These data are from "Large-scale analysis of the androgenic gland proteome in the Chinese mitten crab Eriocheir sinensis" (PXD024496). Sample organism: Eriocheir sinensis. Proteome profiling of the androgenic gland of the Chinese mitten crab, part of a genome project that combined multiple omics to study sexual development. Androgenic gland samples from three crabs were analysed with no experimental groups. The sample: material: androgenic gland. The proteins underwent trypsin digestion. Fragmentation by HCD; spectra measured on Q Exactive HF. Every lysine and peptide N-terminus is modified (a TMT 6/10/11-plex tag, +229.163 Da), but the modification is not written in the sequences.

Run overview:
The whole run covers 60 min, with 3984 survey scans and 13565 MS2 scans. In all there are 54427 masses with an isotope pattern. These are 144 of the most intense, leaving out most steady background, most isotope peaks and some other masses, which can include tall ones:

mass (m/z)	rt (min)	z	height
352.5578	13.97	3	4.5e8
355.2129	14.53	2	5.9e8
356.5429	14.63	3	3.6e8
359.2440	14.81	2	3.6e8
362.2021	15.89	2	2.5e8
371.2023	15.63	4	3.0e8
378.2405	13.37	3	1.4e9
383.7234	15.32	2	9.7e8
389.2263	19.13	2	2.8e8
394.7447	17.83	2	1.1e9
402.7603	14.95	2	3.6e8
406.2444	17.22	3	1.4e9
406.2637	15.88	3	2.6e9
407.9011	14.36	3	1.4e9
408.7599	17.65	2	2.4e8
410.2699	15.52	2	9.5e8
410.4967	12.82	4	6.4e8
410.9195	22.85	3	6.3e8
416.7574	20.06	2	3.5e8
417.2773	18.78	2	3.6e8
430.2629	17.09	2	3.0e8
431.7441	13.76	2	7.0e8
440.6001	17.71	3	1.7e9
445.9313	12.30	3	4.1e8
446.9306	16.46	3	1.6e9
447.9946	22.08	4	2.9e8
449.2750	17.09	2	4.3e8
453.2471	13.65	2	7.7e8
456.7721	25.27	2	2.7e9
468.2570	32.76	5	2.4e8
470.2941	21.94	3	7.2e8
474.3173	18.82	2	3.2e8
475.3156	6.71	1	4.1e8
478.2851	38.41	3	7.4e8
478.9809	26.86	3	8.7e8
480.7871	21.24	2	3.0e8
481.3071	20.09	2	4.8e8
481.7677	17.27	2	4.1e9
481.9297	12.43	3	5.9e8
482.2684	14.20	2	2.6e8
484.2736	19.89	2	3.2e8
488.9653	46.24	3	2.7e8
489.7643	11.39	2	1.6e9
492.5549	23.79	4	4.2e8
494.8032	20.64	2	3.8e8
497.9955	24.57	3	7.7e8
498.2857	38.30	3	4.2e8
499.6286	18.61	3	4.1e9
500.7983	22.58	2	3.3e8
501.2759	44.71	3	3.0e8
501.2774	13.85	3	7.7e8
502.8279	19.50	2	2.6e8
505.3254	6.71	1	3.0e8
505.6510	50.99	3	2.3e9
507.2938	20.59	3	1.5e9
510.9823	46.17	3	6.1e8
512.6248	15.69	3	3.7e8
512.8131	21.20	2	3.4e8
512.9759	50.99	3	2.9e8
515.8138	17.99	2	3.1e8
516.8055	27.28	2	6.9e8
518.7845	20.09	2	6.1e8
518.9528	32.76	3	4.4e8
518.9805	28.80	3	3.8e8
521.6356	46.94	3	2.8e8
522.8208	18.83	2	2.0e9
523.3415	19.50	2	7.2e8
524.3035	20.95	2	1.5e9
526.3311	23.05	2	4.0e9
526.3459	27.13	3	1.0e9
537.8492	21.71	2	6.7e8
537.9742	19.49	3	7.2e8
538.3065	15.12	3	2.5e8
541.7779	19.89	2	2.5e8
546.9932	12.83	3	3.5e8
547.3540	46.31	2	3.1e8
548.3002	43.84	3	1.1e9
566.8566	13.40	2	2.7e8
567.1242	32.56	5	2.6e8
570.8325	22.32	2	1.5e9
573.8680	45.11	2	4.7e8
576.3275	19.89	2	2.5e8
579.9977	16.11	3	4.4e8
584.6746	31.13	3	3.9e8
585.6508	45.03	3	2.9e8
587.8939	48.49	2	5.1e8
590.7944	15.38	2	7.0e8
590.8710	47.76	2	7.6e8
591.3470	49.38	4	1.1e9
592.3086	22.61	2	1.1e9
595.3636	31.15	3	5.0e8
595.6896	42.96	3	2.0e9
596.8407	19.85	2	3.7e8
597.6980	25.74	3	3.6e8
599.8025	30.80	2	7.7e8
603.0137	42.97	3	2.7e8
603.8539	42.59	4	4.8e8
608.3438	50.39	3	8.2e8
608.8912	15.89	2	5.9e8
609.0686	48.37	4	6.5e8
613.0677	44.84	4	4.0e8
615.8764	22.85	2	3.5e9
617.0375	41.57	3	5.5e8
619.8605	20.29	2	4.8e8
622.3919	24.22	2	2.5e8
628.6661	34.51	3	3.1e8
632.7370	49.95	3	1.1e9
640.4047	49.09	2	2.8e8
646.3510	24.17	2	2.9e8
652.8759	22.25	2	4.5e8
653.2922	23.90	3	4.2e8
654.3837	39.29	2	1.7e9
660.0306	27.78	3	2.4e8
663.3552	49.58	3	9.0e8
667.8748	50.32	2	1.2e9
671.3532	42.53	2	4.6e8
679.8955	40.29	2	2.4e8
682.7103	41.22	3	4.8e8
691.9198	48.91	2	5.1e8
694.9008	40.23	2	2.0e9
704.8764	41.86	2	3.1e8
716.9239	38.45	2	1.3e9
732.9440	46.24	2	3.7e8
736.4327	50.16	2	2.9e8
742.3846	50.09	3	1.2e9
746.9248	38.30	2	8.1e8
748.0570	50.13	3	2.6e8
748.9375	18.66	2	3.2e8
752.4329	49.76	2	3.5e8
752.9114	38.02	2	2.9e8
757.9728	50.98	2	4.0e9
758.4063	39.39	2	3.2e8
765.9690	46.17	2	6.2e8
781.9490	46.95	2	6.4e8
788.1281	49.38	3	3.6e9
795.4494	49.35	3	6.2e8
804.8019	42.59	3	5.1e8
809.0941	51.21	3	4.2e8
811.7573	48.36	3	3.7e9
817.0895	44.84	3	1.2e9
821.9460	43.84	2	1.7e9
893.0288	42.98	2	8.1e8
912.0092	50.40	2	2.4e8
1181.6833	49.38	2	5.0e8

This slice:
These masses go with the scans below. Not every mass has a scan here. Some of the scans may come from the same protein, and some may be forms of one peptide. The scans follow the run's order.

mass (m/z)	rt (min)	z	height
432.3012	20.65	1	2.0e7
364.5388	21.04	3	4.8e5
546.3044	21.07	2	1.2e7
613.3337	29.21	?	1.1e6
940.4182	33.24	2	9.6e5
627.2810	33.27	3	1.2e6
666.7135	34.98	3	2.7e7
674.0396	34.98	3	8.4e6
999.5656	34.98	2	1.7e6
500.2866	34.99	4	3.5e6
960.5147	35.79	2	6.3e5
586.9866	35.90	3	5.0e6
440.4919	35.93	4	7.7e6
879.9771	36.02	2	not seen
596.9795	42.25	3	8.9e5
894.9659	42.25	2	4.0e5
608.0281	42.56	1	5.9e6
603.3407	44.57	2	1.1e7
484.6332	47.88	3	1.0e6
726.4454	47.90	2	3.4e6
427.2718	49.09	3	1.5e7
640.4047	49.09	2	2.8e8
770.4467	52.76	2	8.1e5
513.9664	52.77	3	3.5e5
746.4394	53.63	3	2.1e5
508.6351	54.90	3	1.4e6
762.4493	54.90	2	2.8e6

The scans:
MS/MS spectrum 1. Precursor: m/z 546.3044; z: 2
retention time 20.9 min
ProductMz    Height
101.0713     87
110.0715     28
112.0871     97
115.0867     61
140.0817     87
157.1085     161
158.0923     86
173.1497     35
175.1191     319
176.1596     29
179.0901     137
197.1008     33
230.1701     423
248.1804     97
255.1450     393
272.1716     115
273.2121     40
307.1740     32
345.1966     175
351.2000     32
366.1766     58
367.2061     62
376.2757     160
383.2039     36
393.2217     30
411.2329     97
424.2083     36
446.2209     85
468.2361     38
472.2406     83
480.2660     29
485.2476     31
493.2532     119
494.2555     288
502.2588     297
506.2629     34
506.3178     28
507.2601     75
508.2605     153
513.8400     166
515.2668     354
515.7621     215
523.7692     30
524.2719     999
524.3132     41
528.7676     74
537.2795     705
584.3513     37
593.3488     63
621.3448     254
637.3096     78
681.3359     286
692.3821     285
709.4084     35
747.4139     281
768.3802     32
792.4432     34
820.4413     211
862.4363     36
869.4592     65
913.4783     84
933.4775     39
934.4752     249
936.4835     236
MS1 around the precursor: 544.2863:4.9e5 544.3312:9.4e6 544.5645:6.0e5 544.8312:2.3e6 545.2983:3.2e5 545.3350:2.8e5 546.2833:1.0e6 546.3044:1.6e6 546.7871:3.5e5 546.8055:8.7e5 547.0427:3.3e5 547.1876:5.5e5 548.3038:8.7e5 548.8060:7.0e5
ID: DYIAQPR (confidence 0.98)
Source protein: Vacuolar proton pump subunit B (VATB, A0A5B9Y2E3, Eriocheir sinensis)
Fragment annotation: 175.1191: y1, 272.1716: y2, 584.3513: y5, 747.4139: y6, 345.1966: b1, 508.2605: b2, 621.3448: b3, 692.3821: b4, 820.4413: b5, 157.1085: y1-H2O, 158.0923: y1-NH3, 255.1450: y2-NH3, 383.2039: y3-NH3, 480.2660: a2, 593.3488: a3, 792.4432: a5, 101.0713: imm(Q), 112.0871: imm(R-NH3), 230.1701: cleaved tag

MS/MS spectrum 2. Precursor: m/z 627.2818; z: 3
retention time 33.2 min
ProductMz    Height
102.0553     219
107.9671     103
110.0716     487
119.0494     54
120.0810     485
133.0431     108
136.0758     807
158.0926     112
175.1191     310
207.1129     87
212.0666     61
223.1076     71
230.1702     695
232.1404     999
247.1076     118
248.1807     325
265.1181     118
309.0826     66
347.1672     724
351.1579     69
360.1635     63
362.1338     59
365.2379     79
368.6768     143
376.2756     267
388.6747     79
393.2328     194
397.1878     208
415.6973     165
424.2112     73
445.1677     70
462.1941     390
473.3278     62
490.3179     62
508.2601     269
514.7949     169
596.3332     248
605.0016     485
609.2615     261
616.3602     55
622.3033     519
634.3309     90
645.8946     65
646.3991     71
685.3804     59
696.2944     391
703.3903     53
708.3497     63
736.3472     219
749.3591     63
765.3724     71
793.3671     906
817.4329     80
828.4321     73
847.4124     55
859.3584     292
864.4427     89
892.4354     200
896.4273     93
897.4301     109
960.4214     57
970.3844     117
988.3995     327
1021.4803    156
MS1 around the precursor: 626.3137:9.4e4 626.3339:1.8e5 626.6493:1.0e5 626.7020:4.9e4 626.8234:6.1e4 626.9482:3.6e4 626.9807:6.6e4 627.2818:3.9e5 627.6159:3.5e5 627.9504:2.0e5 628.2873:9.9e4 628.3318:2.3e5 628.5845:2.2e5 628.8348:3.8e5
ID: YDNNGVEYSFN(+0.98)DGR (confidence 0.99)
Source protein: Hemocyanin subunit 6 (K4EJG5, Eriocheir sinensis)
Fragment annotation: 175.1191: y1, 232.1404: y2, 347.1672: y3, 462.1941: y4, 609.2615: y5, 696.2944: y6, 859.3584: y7, 988.3995: y8, 393.2328: b1, 508.2601: b2, 622.3033: b3, 736.3472: b4, 793.3671: b5, 892.4354: b6, 1021.4803: b7, 158.0926: y1-NH3, 445.1677: y4-NH3, 970.3844: y8-H2O, 365.2379: a1, 708.3497: a4, 765.3724: a5, 864.4427: a6, 102.0553: imm(E), 120.0810: imm(F), 136.0758: imm(Y), 230.1702: cleaved tag

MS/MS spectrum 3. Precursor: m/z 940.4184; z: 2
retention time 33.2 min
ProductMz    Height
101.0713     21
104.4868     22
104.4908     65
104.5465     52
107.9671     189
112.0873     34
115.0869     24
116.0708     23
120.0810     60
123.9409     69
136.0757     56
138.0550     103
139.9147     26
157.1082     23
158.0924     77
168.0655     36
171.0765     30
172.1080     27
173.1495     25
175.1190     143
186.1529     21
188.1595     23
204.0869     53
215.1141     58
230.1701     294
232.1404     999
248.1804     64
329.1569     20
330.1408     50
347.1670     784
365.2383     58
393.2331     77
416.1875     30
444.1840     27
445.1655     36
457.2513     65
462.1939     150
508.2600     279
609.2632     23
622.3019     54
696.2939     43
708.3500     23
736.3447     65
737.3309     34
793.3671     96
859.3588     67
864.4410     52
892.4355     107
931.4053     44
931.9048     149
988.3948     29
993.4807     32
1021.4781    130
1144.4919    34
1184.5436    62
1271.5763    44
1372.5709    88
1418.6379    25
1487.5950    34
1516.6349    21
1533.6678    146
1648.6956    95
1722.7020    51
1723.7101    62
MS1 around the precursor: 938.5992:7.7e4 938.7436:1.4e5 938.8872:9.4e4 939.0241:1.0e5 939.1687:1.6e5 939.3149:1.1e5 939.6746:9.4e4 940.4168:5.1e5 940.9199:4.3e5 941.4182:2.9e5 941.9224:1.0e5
Same neutral mass as scan 2, at another charge and at about the same time. The peaks in common include scan 2's y1, y2, y3, y4, y5, y6, y7 and y8.
ID: YDNNGVEYSFN(+0.98)DGR (confidence 0.99)
Source protein: Hemocyanin subunit 6 (K4EJG5, Eriocheir sinensis)
Fragment annotation: 175.1190: y1, 232.1404: y2, 347.1670: y3, 462.1939: y4, 609.2632: y5, 696.2939: y6, 859.3588: y7, 988.3948: y8, 1144.4919: y10, 1372.5709: y12, 1487.5950: y13, 393.2331: b1, 508.2600: b2, 622.3019: b3, 736.3447: b4, 793.3671: b5, 892.4355: b6, 1021.4781: b7, 1184.5436: b8, 1271.5763: b9, 1418.6379: b10, 1533.6678: b11, 1648.6956: b12, 157.1082: y1-H2O, 158.0924: y1-NH3, 215.1141: y2-NH3, 329.1569: y3-H2O, 330.1408: y3-NH3, 444.1840: y4-H2O, 445.1655: y4-NH3, 1516.6349: b11-NH3, 365.2383: a1, 708.3500: a4, 864.4410: a6, 993.4807: a7, 931.4053: precursor-H2O++, 931.9048: precursor-NH3++, 112.0873: imm(R-NH3), 120.0810: imm(F), 136.0757: imm(Y), 230.1701: cleaved tag

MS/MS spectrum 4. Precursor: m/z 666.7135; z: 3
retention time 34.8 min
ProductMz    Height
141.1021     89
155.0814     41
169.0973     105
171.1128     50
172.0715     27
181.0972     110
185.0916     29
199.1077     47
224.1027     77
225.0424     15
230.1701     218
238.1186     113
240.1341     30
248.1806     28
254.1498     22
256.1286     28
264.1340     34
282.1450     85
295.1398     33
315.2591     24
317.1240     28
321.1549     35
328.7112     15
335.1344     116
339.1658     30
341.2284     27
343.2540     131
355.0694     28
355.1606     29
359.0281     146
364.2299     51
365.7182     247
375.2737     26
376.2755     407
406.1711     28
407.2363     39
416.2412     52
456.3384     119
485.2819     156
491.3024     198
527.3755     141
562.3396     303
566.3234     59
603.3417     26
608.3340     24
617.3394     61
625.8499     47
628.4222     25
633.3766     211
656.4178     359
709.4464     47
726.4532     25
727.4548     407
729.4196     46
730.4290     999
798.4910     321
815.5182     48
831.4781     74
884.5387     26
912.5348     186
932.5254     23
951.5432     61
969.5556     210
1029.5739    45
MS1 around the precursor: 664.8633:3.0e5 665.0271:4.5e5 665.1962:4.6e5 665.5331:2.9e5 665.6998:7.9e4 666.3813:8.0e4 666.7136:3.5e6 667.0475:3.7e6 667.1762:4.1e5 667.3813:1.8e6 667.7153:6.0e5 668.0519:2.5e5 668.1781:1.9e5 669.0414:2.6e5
ID: IIAEAANGPTTPAADK (confidence 0.99)
Source protein: glutamate dehydrogenase [NAD(P)(+)] (G3M5H4, Eriocheir sinensis)
Fragment annotation: 376.2755: y1, 491.3024: y2, 562.3396: y3, 633.3766: y4, 730.4290: y5, 365.7182: y5++, 831.4781: y6, 416.2412: y6++, 932.5254: y7, 1029.5739: y8, 343.2540: b1, 456.3384: b2, 527.3755: b3, 656.4178: b4, 727.4548: b5, 798.4910: b6, 912.5348: b7, 969.5556: b8, 407.2363: y6-H2O++, 709.4464: b5-H2O, 951.5432: b8-H2O, 315.2591: a1, 628.4222: a4, 884.5387: a7, 141.1021: internal-PA-CO, 155.0814: internal-GP, 169.0973: internal-PA, 171.1128: internal-PT-CO, 172.0715: internal-NG, 181.0972: internal-PT-H2O, 199.1077: internal-PT, 238.1186: internal-GPT-H2O, 240.1341: internal-PAA, 256.1286: internal-GPT, 355.1606: internal-PAAD, 230.1701: cleaved tag

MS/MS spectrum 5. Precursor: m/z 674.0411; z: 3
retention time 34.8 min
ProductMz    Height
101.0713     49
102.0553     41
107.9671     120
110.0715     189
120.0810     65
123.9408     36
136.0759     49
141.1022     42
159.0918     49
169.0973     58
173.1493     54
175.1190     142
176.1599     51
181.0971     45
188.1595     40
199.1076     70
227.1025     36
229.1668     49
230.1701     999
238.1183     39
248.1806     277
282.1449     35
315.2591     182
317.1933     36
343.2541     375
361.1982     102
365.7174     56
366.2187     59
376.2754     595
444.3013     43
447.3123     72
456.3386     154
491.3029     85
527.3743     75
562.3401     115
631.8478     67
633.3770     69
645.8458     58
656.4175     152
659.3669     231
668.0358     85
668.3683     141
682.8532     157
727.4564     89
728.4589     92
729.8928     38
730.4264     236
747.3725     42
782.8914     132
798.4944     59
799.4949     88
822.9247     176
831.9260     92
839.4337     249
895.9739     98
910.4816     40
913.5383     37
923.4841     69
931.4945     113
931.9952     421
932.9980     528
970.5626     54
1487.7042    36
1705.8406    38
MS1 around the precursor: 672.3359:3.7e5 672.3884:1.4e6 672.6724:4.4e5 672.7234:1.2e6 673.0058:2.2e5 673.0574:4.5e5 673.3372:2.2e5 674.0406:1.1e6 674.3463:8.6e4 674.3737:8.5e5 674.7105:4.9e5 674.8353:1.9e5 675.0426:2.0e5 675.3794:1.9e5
ID: no reliable match

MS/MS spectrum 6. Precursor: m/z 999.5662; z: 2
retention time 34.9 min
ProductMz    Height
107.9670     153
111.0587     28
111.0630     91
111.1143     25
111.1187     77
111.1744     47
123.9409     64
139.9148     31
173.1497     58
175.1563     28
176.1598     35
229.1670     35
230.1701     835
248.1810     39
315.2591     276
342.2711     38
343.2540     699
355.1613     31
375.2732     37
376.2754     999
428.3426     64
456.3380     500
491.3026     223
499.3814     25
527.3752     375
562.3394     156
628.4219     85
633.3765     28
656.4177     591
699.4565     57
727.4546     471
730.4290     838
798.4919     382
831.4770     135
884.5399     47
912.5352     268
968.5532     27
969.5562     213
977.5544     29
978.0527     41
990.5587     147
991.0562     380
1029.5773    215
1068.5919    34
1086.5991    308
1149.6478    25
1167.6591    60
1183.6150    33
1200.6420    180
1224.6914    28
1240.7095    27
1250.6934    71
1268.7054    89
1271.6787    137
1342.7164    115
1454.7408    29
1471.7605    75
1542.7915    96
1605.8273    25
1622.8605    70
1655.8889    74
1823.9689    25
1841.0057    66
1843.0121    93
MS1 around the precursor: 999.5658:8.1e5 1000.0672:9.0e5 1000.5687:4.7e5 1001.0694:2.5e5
The same neutral mass as scan 4, at another charge and at about the same time. Shared peaks include that scan's b8, y1, y2, y3, y4, y5, y6 and y8.
ID: IIAEAANGPTTPAADK (confidence 0.99)
Source protein: glutamate dehydrogenase [NAD(P)(+)] (G3M5H4, Eriocheir sinensis)
Fragment annotation: 376.2754: y1, 491.3026: y2, 562.3394: y3, 633.3765: y4, 730.4290: y5, 831.4770: y6, 1029.5773: y8, 1086.5991: y9, 1200.6420: y10, 1271.6787: y11, 1342.7164: y12, 1471.7605: y13, 1542.7915: y14, 1655.8889: y15, 343.2540: b1, 456.3380: b2, 527.3752: b3, 656.4177: b4, 727.4546: b5, 798.4919: b6, 912.5352: b7, 969.5562: b8, 1167.6591: b10, 1268.7054: b11, 1622.8605: b15, 1068.5919: y9-H2O, 1183.6150: y10-NH3, 1454.7408: y13-NH3, 1149.6478: b10-H2O, 1250.6934: b11-H2O, 1605.8273: b15-NH3, 315.2591: a1, 428.3426: a2, 499.3814: a3, 628.4219: a4, 699.4565: a5, 884.5399: a7, 1240.7095: a11, 990.5587: precursor-H2O++, 991.0562: precursor-NH3++, 355.1613: internal-PAAD, 230.1701: cleaved tag

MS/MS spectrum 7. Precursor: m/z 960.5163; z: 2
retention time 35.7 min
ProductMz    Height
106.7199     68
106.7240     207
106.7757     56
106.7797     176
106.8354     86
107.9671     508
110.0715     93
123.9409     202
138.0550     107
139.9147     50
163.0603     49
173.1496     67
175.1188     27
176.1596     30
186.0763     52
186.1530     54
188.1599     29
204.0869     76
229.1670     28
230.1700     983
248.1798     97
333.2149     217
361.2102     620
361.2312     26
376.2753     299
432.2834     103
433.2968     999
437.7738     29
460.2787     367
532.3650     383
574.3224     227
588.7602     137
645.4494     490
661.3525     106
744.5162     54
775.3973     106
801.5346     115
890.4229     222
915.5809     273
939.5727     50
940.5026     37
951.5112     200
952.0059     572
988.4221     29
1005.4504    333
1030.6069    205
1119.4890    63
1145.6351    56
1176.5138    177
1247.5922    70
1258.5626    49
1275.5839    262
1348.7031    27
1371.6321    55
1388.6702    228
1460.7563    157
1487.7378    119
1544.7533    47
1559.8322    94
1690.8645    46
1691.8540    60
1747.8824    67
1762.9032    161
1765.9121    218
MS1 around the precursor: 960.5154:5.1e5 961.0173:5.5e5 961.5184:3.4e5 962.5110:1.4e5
ID: MVNSNDDNGVLVGK (confidence 0.99)
Source protein: protein-glutamine gamma-glutamyltransferase (J9PCH1, Eriocheir sinensis)
Fragment annotation: 376.2753: y1, 433.2968: y2, 532.3650: y3, 645.4494: y4, 744.5162: y5, 801.5346: y6, 915.5809: y7, 1030.6069: y8, 1145.6351: y9, 1460.7563: y12, 1559.8322: y13, 361.2102: b1, 460.2787: b2, 574.3224: b3, 661.3525: b4, 775.3973: b5, 890.4229: b6, 1005.4504: b7, 1119.4890: b8, 1176.5138: b9, 1275.5839: b10, 1388.6702: b11, 1487.7378: b12, 1544.7533: b13, 988.4221: b7-NH3, 1258.5626: b10-NH3, 1371.6321: b11-NH3, 333.2149: a1, 432.2834: a2, 1247.5922: a10, 951.5112: precursor-H2O++, 952.0059: precursor-NH3++, 230.1700: cleaved tag

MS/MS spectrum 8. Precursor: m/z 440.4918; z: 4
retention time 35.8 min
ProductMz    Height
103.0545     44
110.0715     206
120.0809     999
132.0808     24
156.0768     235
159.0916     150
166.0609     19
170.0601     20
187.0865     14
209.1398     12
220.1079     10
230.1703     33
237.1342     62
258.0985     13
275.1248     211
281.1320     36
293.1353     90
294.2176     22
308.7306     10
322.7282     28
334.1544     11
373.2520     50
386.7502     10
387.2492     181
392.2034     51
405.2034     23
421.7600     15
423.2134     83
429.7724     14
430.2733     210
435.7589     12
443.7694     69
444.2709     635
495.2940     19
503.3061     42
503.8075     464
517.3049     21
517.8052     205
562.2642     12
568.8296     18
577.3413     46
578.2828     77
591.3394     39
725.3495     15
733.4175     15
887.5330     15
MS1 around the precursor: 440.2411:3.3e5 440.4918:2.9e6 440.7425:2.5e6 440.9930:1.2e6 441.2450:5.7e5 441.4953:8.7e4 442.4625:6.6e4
ID: KGENFFWVHH (confidence 0.99)
Source protein: Hemocyanin subunit 6 (K4EJG5, Eriocheir sinensis)
Fragment annotation: 156.0768: y1, 293.1353: y2, 392.2034: y3, 578.2828: y4, 725.3495: y5, 294.2176: b1++, 322.7282: b2++, 387.2492: b3++, 887.5330: b4, 444.2709: b4++, 517.8052: b5++, 591.3394: b6++, 275.1248: y2-H2O, 435.7589: b4-NH3++, 209.1398: internal-VH-CO, 237.1342: internal-VH, 334.1544: internal-FW, 423.2134: internal-WVH, 110.0715: imm(H), 120.0809: imm(F), 159.0916: imm(W), 230.1703: cleaved tag

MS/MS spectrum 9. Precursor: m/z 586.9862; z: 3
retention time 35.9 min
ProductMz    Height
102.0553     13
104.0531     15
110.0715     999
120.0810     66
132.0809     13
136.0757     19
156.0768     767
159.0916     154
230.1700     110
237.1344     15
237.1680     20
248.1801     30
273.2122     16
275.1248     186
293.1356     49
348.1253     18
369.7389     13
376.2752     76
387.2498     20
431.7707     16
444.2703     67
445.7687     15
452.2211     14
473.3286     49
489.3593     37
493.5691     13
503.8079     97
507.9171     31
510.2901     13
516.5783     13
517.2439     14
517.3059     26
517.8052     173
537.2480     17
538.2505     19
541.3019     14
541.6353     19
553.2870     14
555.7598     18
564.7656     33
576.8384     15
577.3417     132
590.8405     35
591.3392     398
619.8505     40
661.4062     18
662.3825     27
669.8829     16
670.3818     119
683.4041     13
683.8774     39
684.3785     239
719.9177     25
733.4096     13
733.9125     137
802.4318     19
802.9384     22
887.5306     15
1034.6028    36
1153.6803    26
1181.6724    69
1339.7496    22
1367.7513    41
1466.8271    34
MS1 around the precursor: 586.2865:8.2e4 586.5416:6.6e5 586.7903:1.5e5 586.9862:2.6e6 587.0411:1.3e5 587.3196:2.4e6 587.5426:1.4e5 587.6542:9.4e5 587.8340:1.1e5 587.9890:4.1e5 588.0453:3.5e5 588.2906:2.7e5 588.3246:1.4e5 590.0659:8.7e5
The same neutral mass as scan 8, at another charge and at about the same time. Recurring here: scan 8's b3++, b4, b4++, b5++, b6++, y1 and y2.
ID: KGENFFWVHH (confidence 0.99)
Source protein: Hemocyanin subunit 6 (K4EJG5, Eriocheir sinensis)
Fragment annotation: 156.0768: y1, 293.1356: y2, 387.2498: b3++, 887.5306: b4, 444.2703: b4++, 1034.6028: b5, 517.8052: b5++, 1181.6724: b6, 591.3392: b6++, 1367.7513: b7, 684.3785: b7++, 1466.8271: b8, 733.9125: b8++, 275.1248: y2-H2O, 1153.6803: a6, 1339.7496: a7, 237.1344: internal-VH, 102.0553: imm(E), 110.0715: imm(H), 120.0810: imm(F), 159.0916: imm(W), 230.1700: cleaved tag

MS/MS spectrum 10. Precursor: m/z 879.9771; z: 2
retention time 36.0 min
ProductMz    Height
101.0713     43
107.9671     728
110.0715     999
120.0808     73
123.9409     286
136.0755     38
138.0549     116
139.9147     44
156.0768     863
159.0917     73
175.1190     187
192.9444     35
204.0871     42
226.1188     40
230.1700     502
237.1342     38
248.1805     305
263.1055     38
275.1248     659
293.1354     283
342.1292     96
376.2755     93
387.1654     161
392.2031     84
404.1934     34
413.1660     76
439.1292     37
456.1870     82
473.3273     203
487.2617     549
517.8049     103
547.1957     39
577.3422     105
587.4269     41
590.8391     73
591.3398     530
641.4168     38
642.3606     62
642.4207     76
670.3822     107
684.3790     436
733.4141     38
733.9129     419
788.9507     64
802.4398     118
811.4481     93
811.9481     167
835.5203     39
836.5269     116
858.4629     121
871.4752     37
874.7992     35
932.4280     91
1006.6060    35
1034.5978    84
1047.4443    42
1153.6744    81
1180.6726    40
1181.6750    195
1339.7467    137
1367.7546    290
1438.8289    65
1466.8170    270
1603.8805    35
The same neutral mass as scan 8, in a different charge state and at about the same time. Shared peaks include scan 8's b5++, b6++, y1, y2 and y3.
ID: KGENFFWVHH (confidence 0.99)
Source protein: Hemocyanin subunit 6 (K4EJG5, Eriocheir sinensis)
Fragment annotation: 156.0768: y1, 293.1354: y2, 392.2031: y3, 587.4269: b1, 1034.5978: b5, 517.8049: b5++, 1181.6750: b6, 591.3398: b6++, 1367.7546: b7, 684.3790: b7++, 1466.8170: b8, 733.9129: b8++, 1603.8805: b9, 802.4398: b9++, 275.1248: y2-H2O, 1006.6060: a5, 1153.6744: a6, 1339.7467: a7, 1438.8289: a8, 237.1342: internal-VH, 110.0715: imm(H), 120.0808: imm(F), 159.0917: imm(W), 230.1700: cleaved tag

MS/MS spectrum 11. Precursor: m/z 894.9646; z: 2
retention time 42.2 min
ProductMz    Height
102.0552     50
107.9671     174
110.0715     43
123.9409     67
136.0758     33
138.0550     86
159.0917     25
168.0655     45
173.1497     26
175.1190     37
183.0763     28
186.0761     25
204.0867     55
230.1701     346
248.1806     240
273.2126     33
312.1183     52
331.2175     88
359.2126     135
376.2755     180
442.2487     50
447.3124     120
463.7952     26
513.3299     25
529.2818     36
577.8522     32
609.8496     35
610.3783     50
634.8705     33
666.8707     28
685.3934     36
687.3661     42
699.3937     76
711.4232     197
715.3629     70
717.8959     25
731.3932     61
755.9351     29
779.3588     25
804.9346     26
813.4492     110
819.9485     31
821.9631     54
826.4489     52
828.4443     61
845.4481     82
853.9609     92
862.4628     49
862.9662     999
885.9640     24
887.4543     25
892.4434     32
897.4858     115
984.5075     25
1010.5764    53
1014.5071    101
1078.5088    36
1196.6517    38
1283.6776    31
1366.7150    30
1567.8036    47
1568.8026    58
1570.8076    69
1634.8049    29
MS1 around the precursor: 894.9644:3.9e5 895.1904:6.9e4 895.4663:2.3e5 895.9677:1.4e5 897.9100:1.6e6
ID: EM(+15.99)SWIADTYAK (confidence 0.99)
Source protein: glutamate dehydrogenase [NAD(P)(+)] (G3M5H4, Eriocheir sinensis)
Fragment annotation: 376.2755: y1, 447.3124: y2, 610.3783: y3, 711.4232: y4, 826.4489: y5, 897.4858: y6, 1010.5764: y7, 1196.6517: y8, 1283.6776: y9, 359.2126: b1, 779.3588: b4, 892.4434: b5, 1078.5088: b7, 1366.7150: y10-CH4SO, 442.2487: b2-CH4SO, 529.2818: b3-CH4SO, 715.3629: b4-CH4SO, 828.4443: b5-CH4SO, 1014.5071: b7-CH4SO, 331.2175: a1, 862.9662: precursor-CH4SO++, 885.9640: precursor-H2O++, 102.0552: imm(E), 136.0758: imm(Y), 159.0917: imm(W), 230.1701: cleaved tag

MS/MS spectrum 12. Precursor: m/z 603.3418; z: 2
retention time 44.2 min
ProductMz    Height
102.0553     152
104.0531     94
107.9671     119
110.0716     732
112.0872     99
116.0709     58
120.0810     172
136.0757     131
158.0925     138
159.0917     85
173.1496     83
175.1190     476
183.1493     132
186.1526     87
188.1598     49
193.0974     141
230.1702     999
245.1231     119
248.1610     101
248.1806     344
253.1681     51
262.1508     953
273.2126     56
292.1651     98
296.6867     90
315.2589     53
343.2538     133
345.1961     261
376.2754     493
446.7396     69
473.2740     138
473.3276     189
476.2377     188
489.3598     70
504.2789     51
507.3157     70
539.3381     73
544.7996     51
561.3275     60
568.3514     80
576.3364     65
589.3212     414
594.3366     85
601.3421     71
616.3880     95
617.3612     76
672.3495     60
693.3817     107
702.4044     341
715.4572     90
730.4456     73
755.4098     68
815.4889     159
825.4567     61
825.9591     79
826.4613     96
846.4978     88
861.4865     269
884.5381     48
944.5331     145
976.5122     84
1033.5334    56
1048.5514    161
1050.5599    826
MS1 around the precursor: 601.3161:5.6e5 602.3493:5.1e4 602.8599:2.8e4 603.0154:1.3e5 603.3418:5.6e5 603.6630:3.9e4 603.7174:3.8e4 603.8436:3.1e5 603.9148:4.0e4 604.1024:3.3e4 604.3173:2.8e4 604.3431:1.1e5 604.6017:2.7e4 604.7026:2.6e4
ID: DMLILESR (confidence 0.99)
Source protein: Hemocyanin subunit 6 (K4EJG5, Eriocheir sinensis)
Fragment annotation: 175.1190: y1, 262.1508: y2, 504.2789: y4, 617.3612: y5, 730.4456: y6, 861.4865: y7, 345.1961: b1, 476.2377: b2, 589.3212: b3, 702.4044: b4, 815.4889: b5, 944.5331: b6, 158.0925: y1-NH3, 245.1231: y2-NH3, 561.3275: a3, 594.3366: precursor-H2O++, 102.0553: imm(E), 104.0531: imm(M), 112.0872: imm(R-NH3), 230.1702: cleaved tag

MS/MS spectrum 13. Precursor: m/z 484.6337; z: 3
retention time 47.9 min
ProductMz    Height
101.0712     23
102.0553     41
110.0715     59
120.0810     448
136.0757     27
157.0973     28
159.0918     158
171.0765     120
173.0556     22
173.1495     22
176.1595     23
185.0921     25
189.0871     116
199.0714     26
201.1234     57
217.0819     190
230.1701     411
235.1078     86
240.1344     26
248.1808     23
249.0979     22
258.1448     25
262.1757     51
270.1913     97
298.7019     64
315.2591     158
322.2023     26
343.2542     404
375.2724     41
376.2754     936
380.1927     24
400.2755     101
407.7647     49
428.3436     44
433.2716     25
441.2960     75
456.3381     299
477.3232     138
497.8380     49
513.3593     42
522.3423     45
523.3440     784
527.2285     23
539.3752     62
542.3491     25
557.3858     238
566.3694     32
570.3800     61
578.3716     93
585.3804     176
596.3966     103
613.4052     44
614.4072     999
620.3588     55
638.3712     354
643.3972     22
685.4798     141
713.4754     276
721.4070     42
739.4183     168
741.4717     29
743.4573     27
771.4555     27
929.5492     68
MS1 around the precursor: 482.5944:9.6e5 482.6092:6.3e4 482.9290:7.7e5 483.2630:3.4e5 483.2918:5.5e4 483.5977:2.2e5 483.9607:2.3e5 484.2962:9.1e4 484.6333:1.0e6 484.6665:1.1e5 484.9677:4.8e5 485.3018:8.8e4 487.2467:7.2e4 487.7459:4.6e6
ID: IITGVTN(+0.98)FK (confidence 0.99)
Source protein: Hemocyanin subunit 6 (K4EJG5, Eriocheir sinensis)
Fragment annotation: 376.2754: y1, 523.3440: y2, 262.1757: y2++, 638.3712: y3, 739.4183: y4, 343.2542: b1, 456.3381: b2, 557.3858: b3, 614.4072: b4, 713.4754: b5, 929.5492: b7, 620.3588: y3-H2O, 721.4070: y4-H2O, 539.3752: b3-H2O, 596.3966: b4-H2O, 315.2591: a1, 428.3436: a2, 685.4798: a5, 157.0973: internal-GV, 189.0871: internal-TN(+0.98)-CO, 199.0714: internal-TN(+0.98)-H2O, 201.1234: internal-VT, 217.0819: internal-TN(+0.98), 240.1344: internal-TGV-H2O, 258.1448: internal-TGV, 120.0810: imm(F), 230.1701: cleaved tag

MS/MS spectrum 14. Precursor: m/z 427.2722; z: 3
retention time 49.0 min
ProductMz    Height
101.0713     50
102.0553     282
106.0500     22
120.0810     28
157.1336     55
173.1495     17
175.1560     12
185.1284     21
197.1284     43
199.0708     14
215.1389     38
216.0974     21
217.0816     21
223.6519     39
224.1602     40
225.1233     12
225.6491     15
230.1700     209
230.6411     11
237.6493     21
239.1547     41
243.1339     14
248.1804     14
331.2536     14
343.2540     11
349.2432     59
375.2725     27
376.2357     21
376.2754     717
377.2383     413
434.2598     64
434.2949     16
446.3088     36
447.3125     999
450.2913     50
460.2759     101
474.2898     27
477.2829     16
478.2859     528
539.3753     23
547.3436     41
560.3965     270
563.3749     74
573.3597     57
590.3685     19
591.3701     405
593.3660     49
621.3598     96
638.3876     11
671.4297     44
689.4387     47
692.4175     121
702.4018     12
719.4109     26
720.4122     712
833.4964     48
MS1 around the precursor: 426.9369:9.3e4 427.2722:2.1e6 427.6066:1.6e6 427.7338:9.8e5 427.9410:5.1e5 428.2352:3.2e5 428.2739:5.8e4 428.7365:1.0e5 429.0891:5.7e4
ID: FTLELAK (confidence 0.99)
Source protein: glutamate dehydrogenase [NAD(P)(+)] (G3M5H4, Eriocheir sinensis)
Fragment annotation: 376.2754: y1, 447.3125: y2, 224.1602: y2++, 560.3965: y3, 689.4387: y4, 377.2383: b1, 478.2859: b2, 591.3701: b3, 720.4122: b4, 833.4964: b5, 671.4297: y4-H2O, 460.2759: b2-H2O, 573.3597: b3-H2O, 702.4018: b4-H2O, 349.2432: a1, 450.2913: a2, 563.3749: a3, 692.4175: a4, 157.1336: internal-LA-CO, 185.1284: internal-LA, 197.1284: internal-TL-H2O, 215.1389: internal-TL, 225.1233: internal-LE-H2O, 243.1339: internal-LE, 102.0553: imm(E), 120.0810: imm(F), 230.1700: cleaved tag

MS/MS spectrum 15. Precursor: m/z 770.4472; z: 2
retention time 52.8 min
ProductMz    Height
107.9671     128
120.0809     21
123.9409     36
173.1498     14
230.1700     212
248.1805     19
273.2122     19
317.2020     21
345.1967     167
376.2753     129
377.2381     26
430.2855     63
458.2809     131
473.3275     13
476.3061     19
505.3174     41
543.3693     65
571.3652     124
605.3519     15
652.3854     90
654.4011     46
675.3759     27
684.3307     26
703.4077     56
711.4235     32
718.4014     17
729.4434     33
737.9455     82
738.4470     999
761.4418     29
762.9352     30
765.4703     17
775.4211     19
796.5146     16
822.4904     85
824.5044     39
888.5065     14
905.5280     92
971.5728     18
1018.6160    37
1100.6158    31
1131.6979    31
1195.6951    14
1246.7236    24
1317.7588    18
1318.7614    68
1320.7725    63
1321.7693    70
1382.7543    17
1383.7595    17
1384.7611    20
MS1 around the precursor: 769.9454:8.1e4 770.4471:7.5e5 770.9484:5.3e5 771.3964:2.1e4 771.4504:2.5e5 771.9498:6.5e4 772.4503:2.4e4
ID: DLLM(+15.99)GIFEK (confidence 0.99)
Source protein: RNA helicase (A0A0D3L497, Eriocheir sinensis)
Fragment annotation: 376.2753: y1, 505.3174: y2, 652.3854: y3, 765.4703: y4, 822.4904: y5, 1195.6951: y8, 345.1967: b1, 458.2809: b2, 571.3652: b3, 718.4014: b4, 775.4211: b5, 888.5065: b6, 905.5280: y6-CH4SO, 1018.6160: y7-CH4SO, 1131.6979: y8-CH4SO, 654.4011: b4-CH4SO, 711.4235: b5-CH4SO, 824.5044: b6-CH4SO, 971.5728: b7-CH4SO, 1100.6158: b8-CH4SO, 317.2020: a1, 430.2855: a2, 543.3693: a3, 738.4470: precursor-CH4SO++, 761.4418: precursor-H2O++, 120.0809: imm(F), 230.1700: cleaved tag

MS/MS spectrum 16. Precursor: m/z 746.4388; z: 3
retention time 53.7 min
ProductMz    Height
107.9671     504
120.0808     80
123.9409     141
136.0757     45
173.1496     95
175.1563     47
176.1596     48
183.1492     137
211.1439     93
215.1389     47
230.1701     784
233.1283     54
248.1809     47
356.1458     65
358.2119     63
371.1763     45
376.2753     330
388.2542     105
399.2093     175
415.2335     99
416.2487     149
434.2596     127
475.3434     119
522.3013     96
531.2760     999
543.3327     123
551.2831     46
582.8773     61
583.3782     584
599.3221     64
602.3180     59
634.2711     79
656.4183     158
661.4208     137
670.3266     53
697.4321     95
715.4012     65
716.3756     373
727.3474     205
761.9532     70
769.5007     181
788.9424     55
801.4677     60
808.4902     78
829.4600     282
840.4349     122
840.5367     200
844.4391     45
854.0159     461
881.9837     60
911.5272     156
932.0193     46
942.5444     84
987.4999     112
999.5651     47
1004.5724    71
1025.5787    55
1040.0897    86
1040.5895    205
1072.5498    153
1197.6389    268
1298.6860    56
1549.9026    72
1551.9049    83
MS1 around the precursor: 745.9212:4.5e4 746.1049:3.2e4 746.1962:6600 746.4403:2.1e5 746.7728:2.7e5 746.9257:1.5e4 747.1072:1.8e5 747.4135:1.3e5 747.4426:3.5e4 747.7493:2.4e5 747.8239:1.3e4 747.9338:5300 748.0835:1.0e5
ID: WN(+0.98)AIELDKFWVK (confidence 0.99)
Source protein: Hemocyanin subunit 6 (K4EJG5, Eriocheir sinensis)
Fragment annotation: 376.2753: y1, 475.3434: y2, 661.4208: y3, 808.4902: y4, 583.3782: y5++, 697.4321: y7++, 761.9532: y8++, 854.0159: y10++, 911.5272: y11++, 416.2487: b1, 531.2760: b2, 602.3180: b3, 715.4012: b4, 844.4391: b5, 1072.5498: b7, 788.9424: b9++, 881.9837: b10++, 388.2542: a1, 120.0808: imm(F), 230.1701: cleaved tag

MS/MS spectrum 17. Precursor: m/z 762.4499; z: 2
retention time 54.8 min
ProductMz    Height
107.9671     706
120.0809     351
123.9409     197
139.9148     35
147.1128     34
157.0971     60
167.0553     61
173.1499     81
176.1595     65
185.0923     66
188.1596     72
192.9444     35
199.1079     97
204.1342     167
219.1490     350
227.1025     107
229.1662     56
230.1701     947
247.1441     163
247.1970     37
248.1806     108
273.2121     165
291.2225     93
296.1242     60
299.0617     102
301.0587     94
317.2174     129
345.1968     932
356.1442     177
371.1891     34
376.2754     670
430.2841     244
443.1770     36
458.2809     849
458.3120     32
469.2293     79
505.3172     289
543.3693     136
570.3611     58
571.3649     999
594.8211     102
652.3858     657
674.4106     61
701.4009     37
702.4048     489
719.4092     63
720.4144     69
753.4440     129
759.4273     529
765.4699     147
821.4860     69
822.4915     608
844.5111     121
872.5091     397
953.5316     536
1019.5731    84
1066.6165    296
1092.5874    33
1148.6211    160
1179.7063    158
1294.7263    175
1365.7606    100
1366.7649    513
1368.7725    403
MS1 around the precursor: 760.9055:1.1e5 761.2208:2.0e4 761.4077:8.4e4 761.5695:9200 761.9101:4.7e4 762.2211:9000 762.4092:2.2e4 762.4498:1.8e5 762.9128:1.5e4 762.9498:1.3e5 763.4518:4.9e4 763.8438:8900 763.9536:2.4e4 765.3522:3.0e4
Compared with scan 15, the neutral mass is about 15.99 Da lighter. Recurring here: scan 15's b1, b2, b3, y1, y2, y3, y4 and y5. Shifted by that mass: that scan's b4 to 702.4048, b5 to 759.4273, b6 to 872.5091, y8 to 1179.7063.
ID: DLLMGIFEK (confidence 0.99)
Source protein: RNA helicase (A0A0D3L497, Eriocheir sinensis)
Fragment annotation: 376.2754: y1, 505.3172: y2, 652.3858: y3, 765.4699: y4, 822.4915: y5, 953.5316: y6, 1066.6165: y7, 1179.7063: y8, 345.1968: b1, 458.2809: b2, 571.3649: b3, 702.4048: b4, 759.4273: b5, 872.5091: b6, 1019.5731: b7, 1148.6211: b8, 430.2841: a2, 543.3693: a3, 674.4106: a4, 844.5111: a6, 753.4440: precursor-H2O++, 120.0809: imm(F), 230.1701: cleaved tag

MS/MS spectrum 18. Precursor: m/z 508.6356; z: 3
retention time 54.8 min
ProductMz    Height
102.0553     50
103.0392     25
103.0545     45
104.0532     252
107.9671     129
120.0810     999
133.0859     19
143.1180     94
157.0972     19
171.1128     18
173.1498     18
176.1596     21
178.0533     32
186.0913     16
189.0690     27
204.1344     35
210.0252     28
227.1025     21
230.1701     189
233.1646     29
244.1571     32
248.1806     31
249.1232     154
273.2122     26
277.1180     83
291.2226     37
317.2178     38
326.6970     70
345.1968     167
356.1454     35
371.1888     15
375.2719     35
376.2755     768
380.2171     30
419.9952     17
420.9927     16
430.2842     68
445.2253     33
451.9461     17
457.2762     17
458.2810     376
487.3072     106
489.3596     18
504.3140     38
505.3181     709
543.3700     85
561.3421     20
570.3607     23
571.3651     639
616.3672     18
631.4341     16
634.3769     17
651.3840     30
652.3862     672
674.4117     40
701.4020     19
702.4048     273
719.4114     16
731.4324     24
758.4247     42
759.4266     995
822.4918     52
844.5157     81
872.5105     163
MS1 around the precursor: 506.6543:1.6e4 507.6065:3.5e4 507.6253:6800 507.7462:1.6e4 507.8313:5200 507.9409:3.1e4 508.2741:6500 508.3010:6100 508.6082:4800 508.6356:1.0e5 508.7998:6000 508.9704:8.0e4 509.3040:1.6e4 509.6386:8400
The same neutral mass as scan 17, at another charge and at about the same time. The peaks in common include scan 17's b3, b4, b5, b6, y1, y2, y3 and y5.
ID: DLLMGIFEK (confidence 0.99)
Source protein: RNA helicase (A0A0D3L497, Eriocheir sinensis)
Fragment annotation: 376.2755: y1, 505.3181: y2, 652.3862: y3, 326.6970: y3++, 822.4918: y5, 345.1968: b1, 458.2810: b2, 571.3651: b3, 702.4048: b4, 759.4266: b5, 872.5105: b6, 487.3072: y2-H2O, 244.1571: y2-H2O++, 634.3769: y3-H2O, 430.2842: a2, 543.3700: a3, 674.4117: a4, 731.4324: a5, 844.5157: a6, 143.1180: internal-GI-CO, 171.1128: internal-GI, 189.0690: internal-MG, 249.1232: internal-FE-CO, 277.1180: internal-FE, 102.0553: imm(E), 104.0532: imm(M), 120.0810: imm(F), 230.1701: cleaved tag

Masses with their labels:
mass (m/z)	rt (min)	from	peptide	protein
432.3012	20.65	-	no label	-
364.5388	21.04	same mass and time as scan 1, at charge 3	DYIAQPR	VATB
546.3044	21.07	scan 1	DYIAQPR	VATB
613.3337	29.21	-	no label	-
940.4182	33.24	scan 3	YDNNGVEYSFN(+0.98)DGR	Hemocyanin subunit 6 (K4EJG5)
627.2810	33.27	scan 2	YDNNGVEYSFN(+0.98)DGR	Hemocyanin subunit 6 (K4EJG5)
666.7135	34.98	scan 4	IIAEAANGPTTPAADK	glutamate dehydrogenase [NAD(P)(+)] (G3M5H4)
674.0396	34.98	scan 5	no label	-
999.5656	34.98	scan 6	IIAEAANGPTTPAADK	glutamate dehydrogenase [NAD(P)(+)] (G3M5H4)
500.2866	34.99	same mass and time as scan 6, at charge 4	IIAEAANGPTTPAADK	glutamate dehydrogenase [NAD(P)(+)] (G3M5H4)
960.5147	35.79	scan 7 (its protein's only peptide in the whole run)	MVNSNDDNGVLVGK	protein-glutamine gamma-glutamyltransferase (J9PCH1) (rests on one peptide)
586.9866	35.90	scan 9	KGENFFWVHH	Hemocyanin subunit 6 (K4EJG5)
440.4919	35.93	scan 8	KGENFFWVHH	Hemocyanin subunit 6 (K4EJG5)
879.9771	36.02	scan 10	KGENFFWVHH	Hemocyanin subunit 6 (K4EJG5)
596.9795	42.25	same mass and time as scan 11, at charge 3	EM(+15.99)SWIADTYAK	glutamate dehydrogenase [NAD(P)(+)] (G3M5H4)
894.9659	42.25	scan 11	EM(+15.99)SWIADTYAK	glutamate dehydrogenase [NAD(P)(+)] (G3M5H4)
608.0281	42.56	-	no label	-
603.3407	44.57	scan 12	DMLILESR	Hemocyanin subunit 6 (K4EJG5)
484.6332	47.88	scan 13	IITGVTN(+0.98)FK	Hemocyanin subunit 6 (K4EJG5)
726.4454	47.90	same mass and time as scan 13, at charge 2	IITGVTN(+0.98)FK	Hemocyanin subunit 6 (K4EJG5)
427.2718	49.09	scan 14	FTLELAK	glutamate dehydrogenase [NAD(P)(+)] (G3M5H4)
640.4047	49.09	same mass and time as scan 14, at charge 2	FTLELAK	glutamate dehydrogenase [NAD(P)(+)] (G3M5H4)
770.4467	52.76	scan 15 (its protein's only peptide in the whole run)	DLLM(+15.99)GIFEK	RNA helicase (A0A0D3L497) (rests on one peptide)
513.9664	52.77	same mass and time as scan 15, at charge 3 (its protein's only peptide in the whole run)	DLLM(+15.99)GIFEK	RNA helicase (A0A0D3L497) (rests on one peptide)
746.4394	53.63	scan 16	WN(+0.98)AIELDKFWVK	Hemocyanin subunit 6 (K4EJG5)
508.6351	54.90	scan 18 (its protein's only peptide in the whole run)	DLLMGIFEK	RNA helicase (A0A0D3L497) (rests on one peptide)
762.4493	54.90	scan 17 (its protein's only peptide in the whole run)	DLLMGIFEK	RNA helicase (A0A0D3L497) (rests on one peptide)

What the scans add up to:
- Scans 2, 3, 8, 9, 10, 12, 13 and 16: 5 peptides of Hemocyanin subunit 6 (K4EJG5, Eriocheir sinensis). These scans cover residues 251-260, 323-330, 521-546 and 668-676 of its 688 residues.
- Scans 4, 6, 11 and 14: 3 peptides of glutamate dehydrogenase [NAD(P)(+)] (G3M5H4, Eriocheir sinensis). These scans cover residues 210-216, 237-247 and 406-421 of its 564 residues.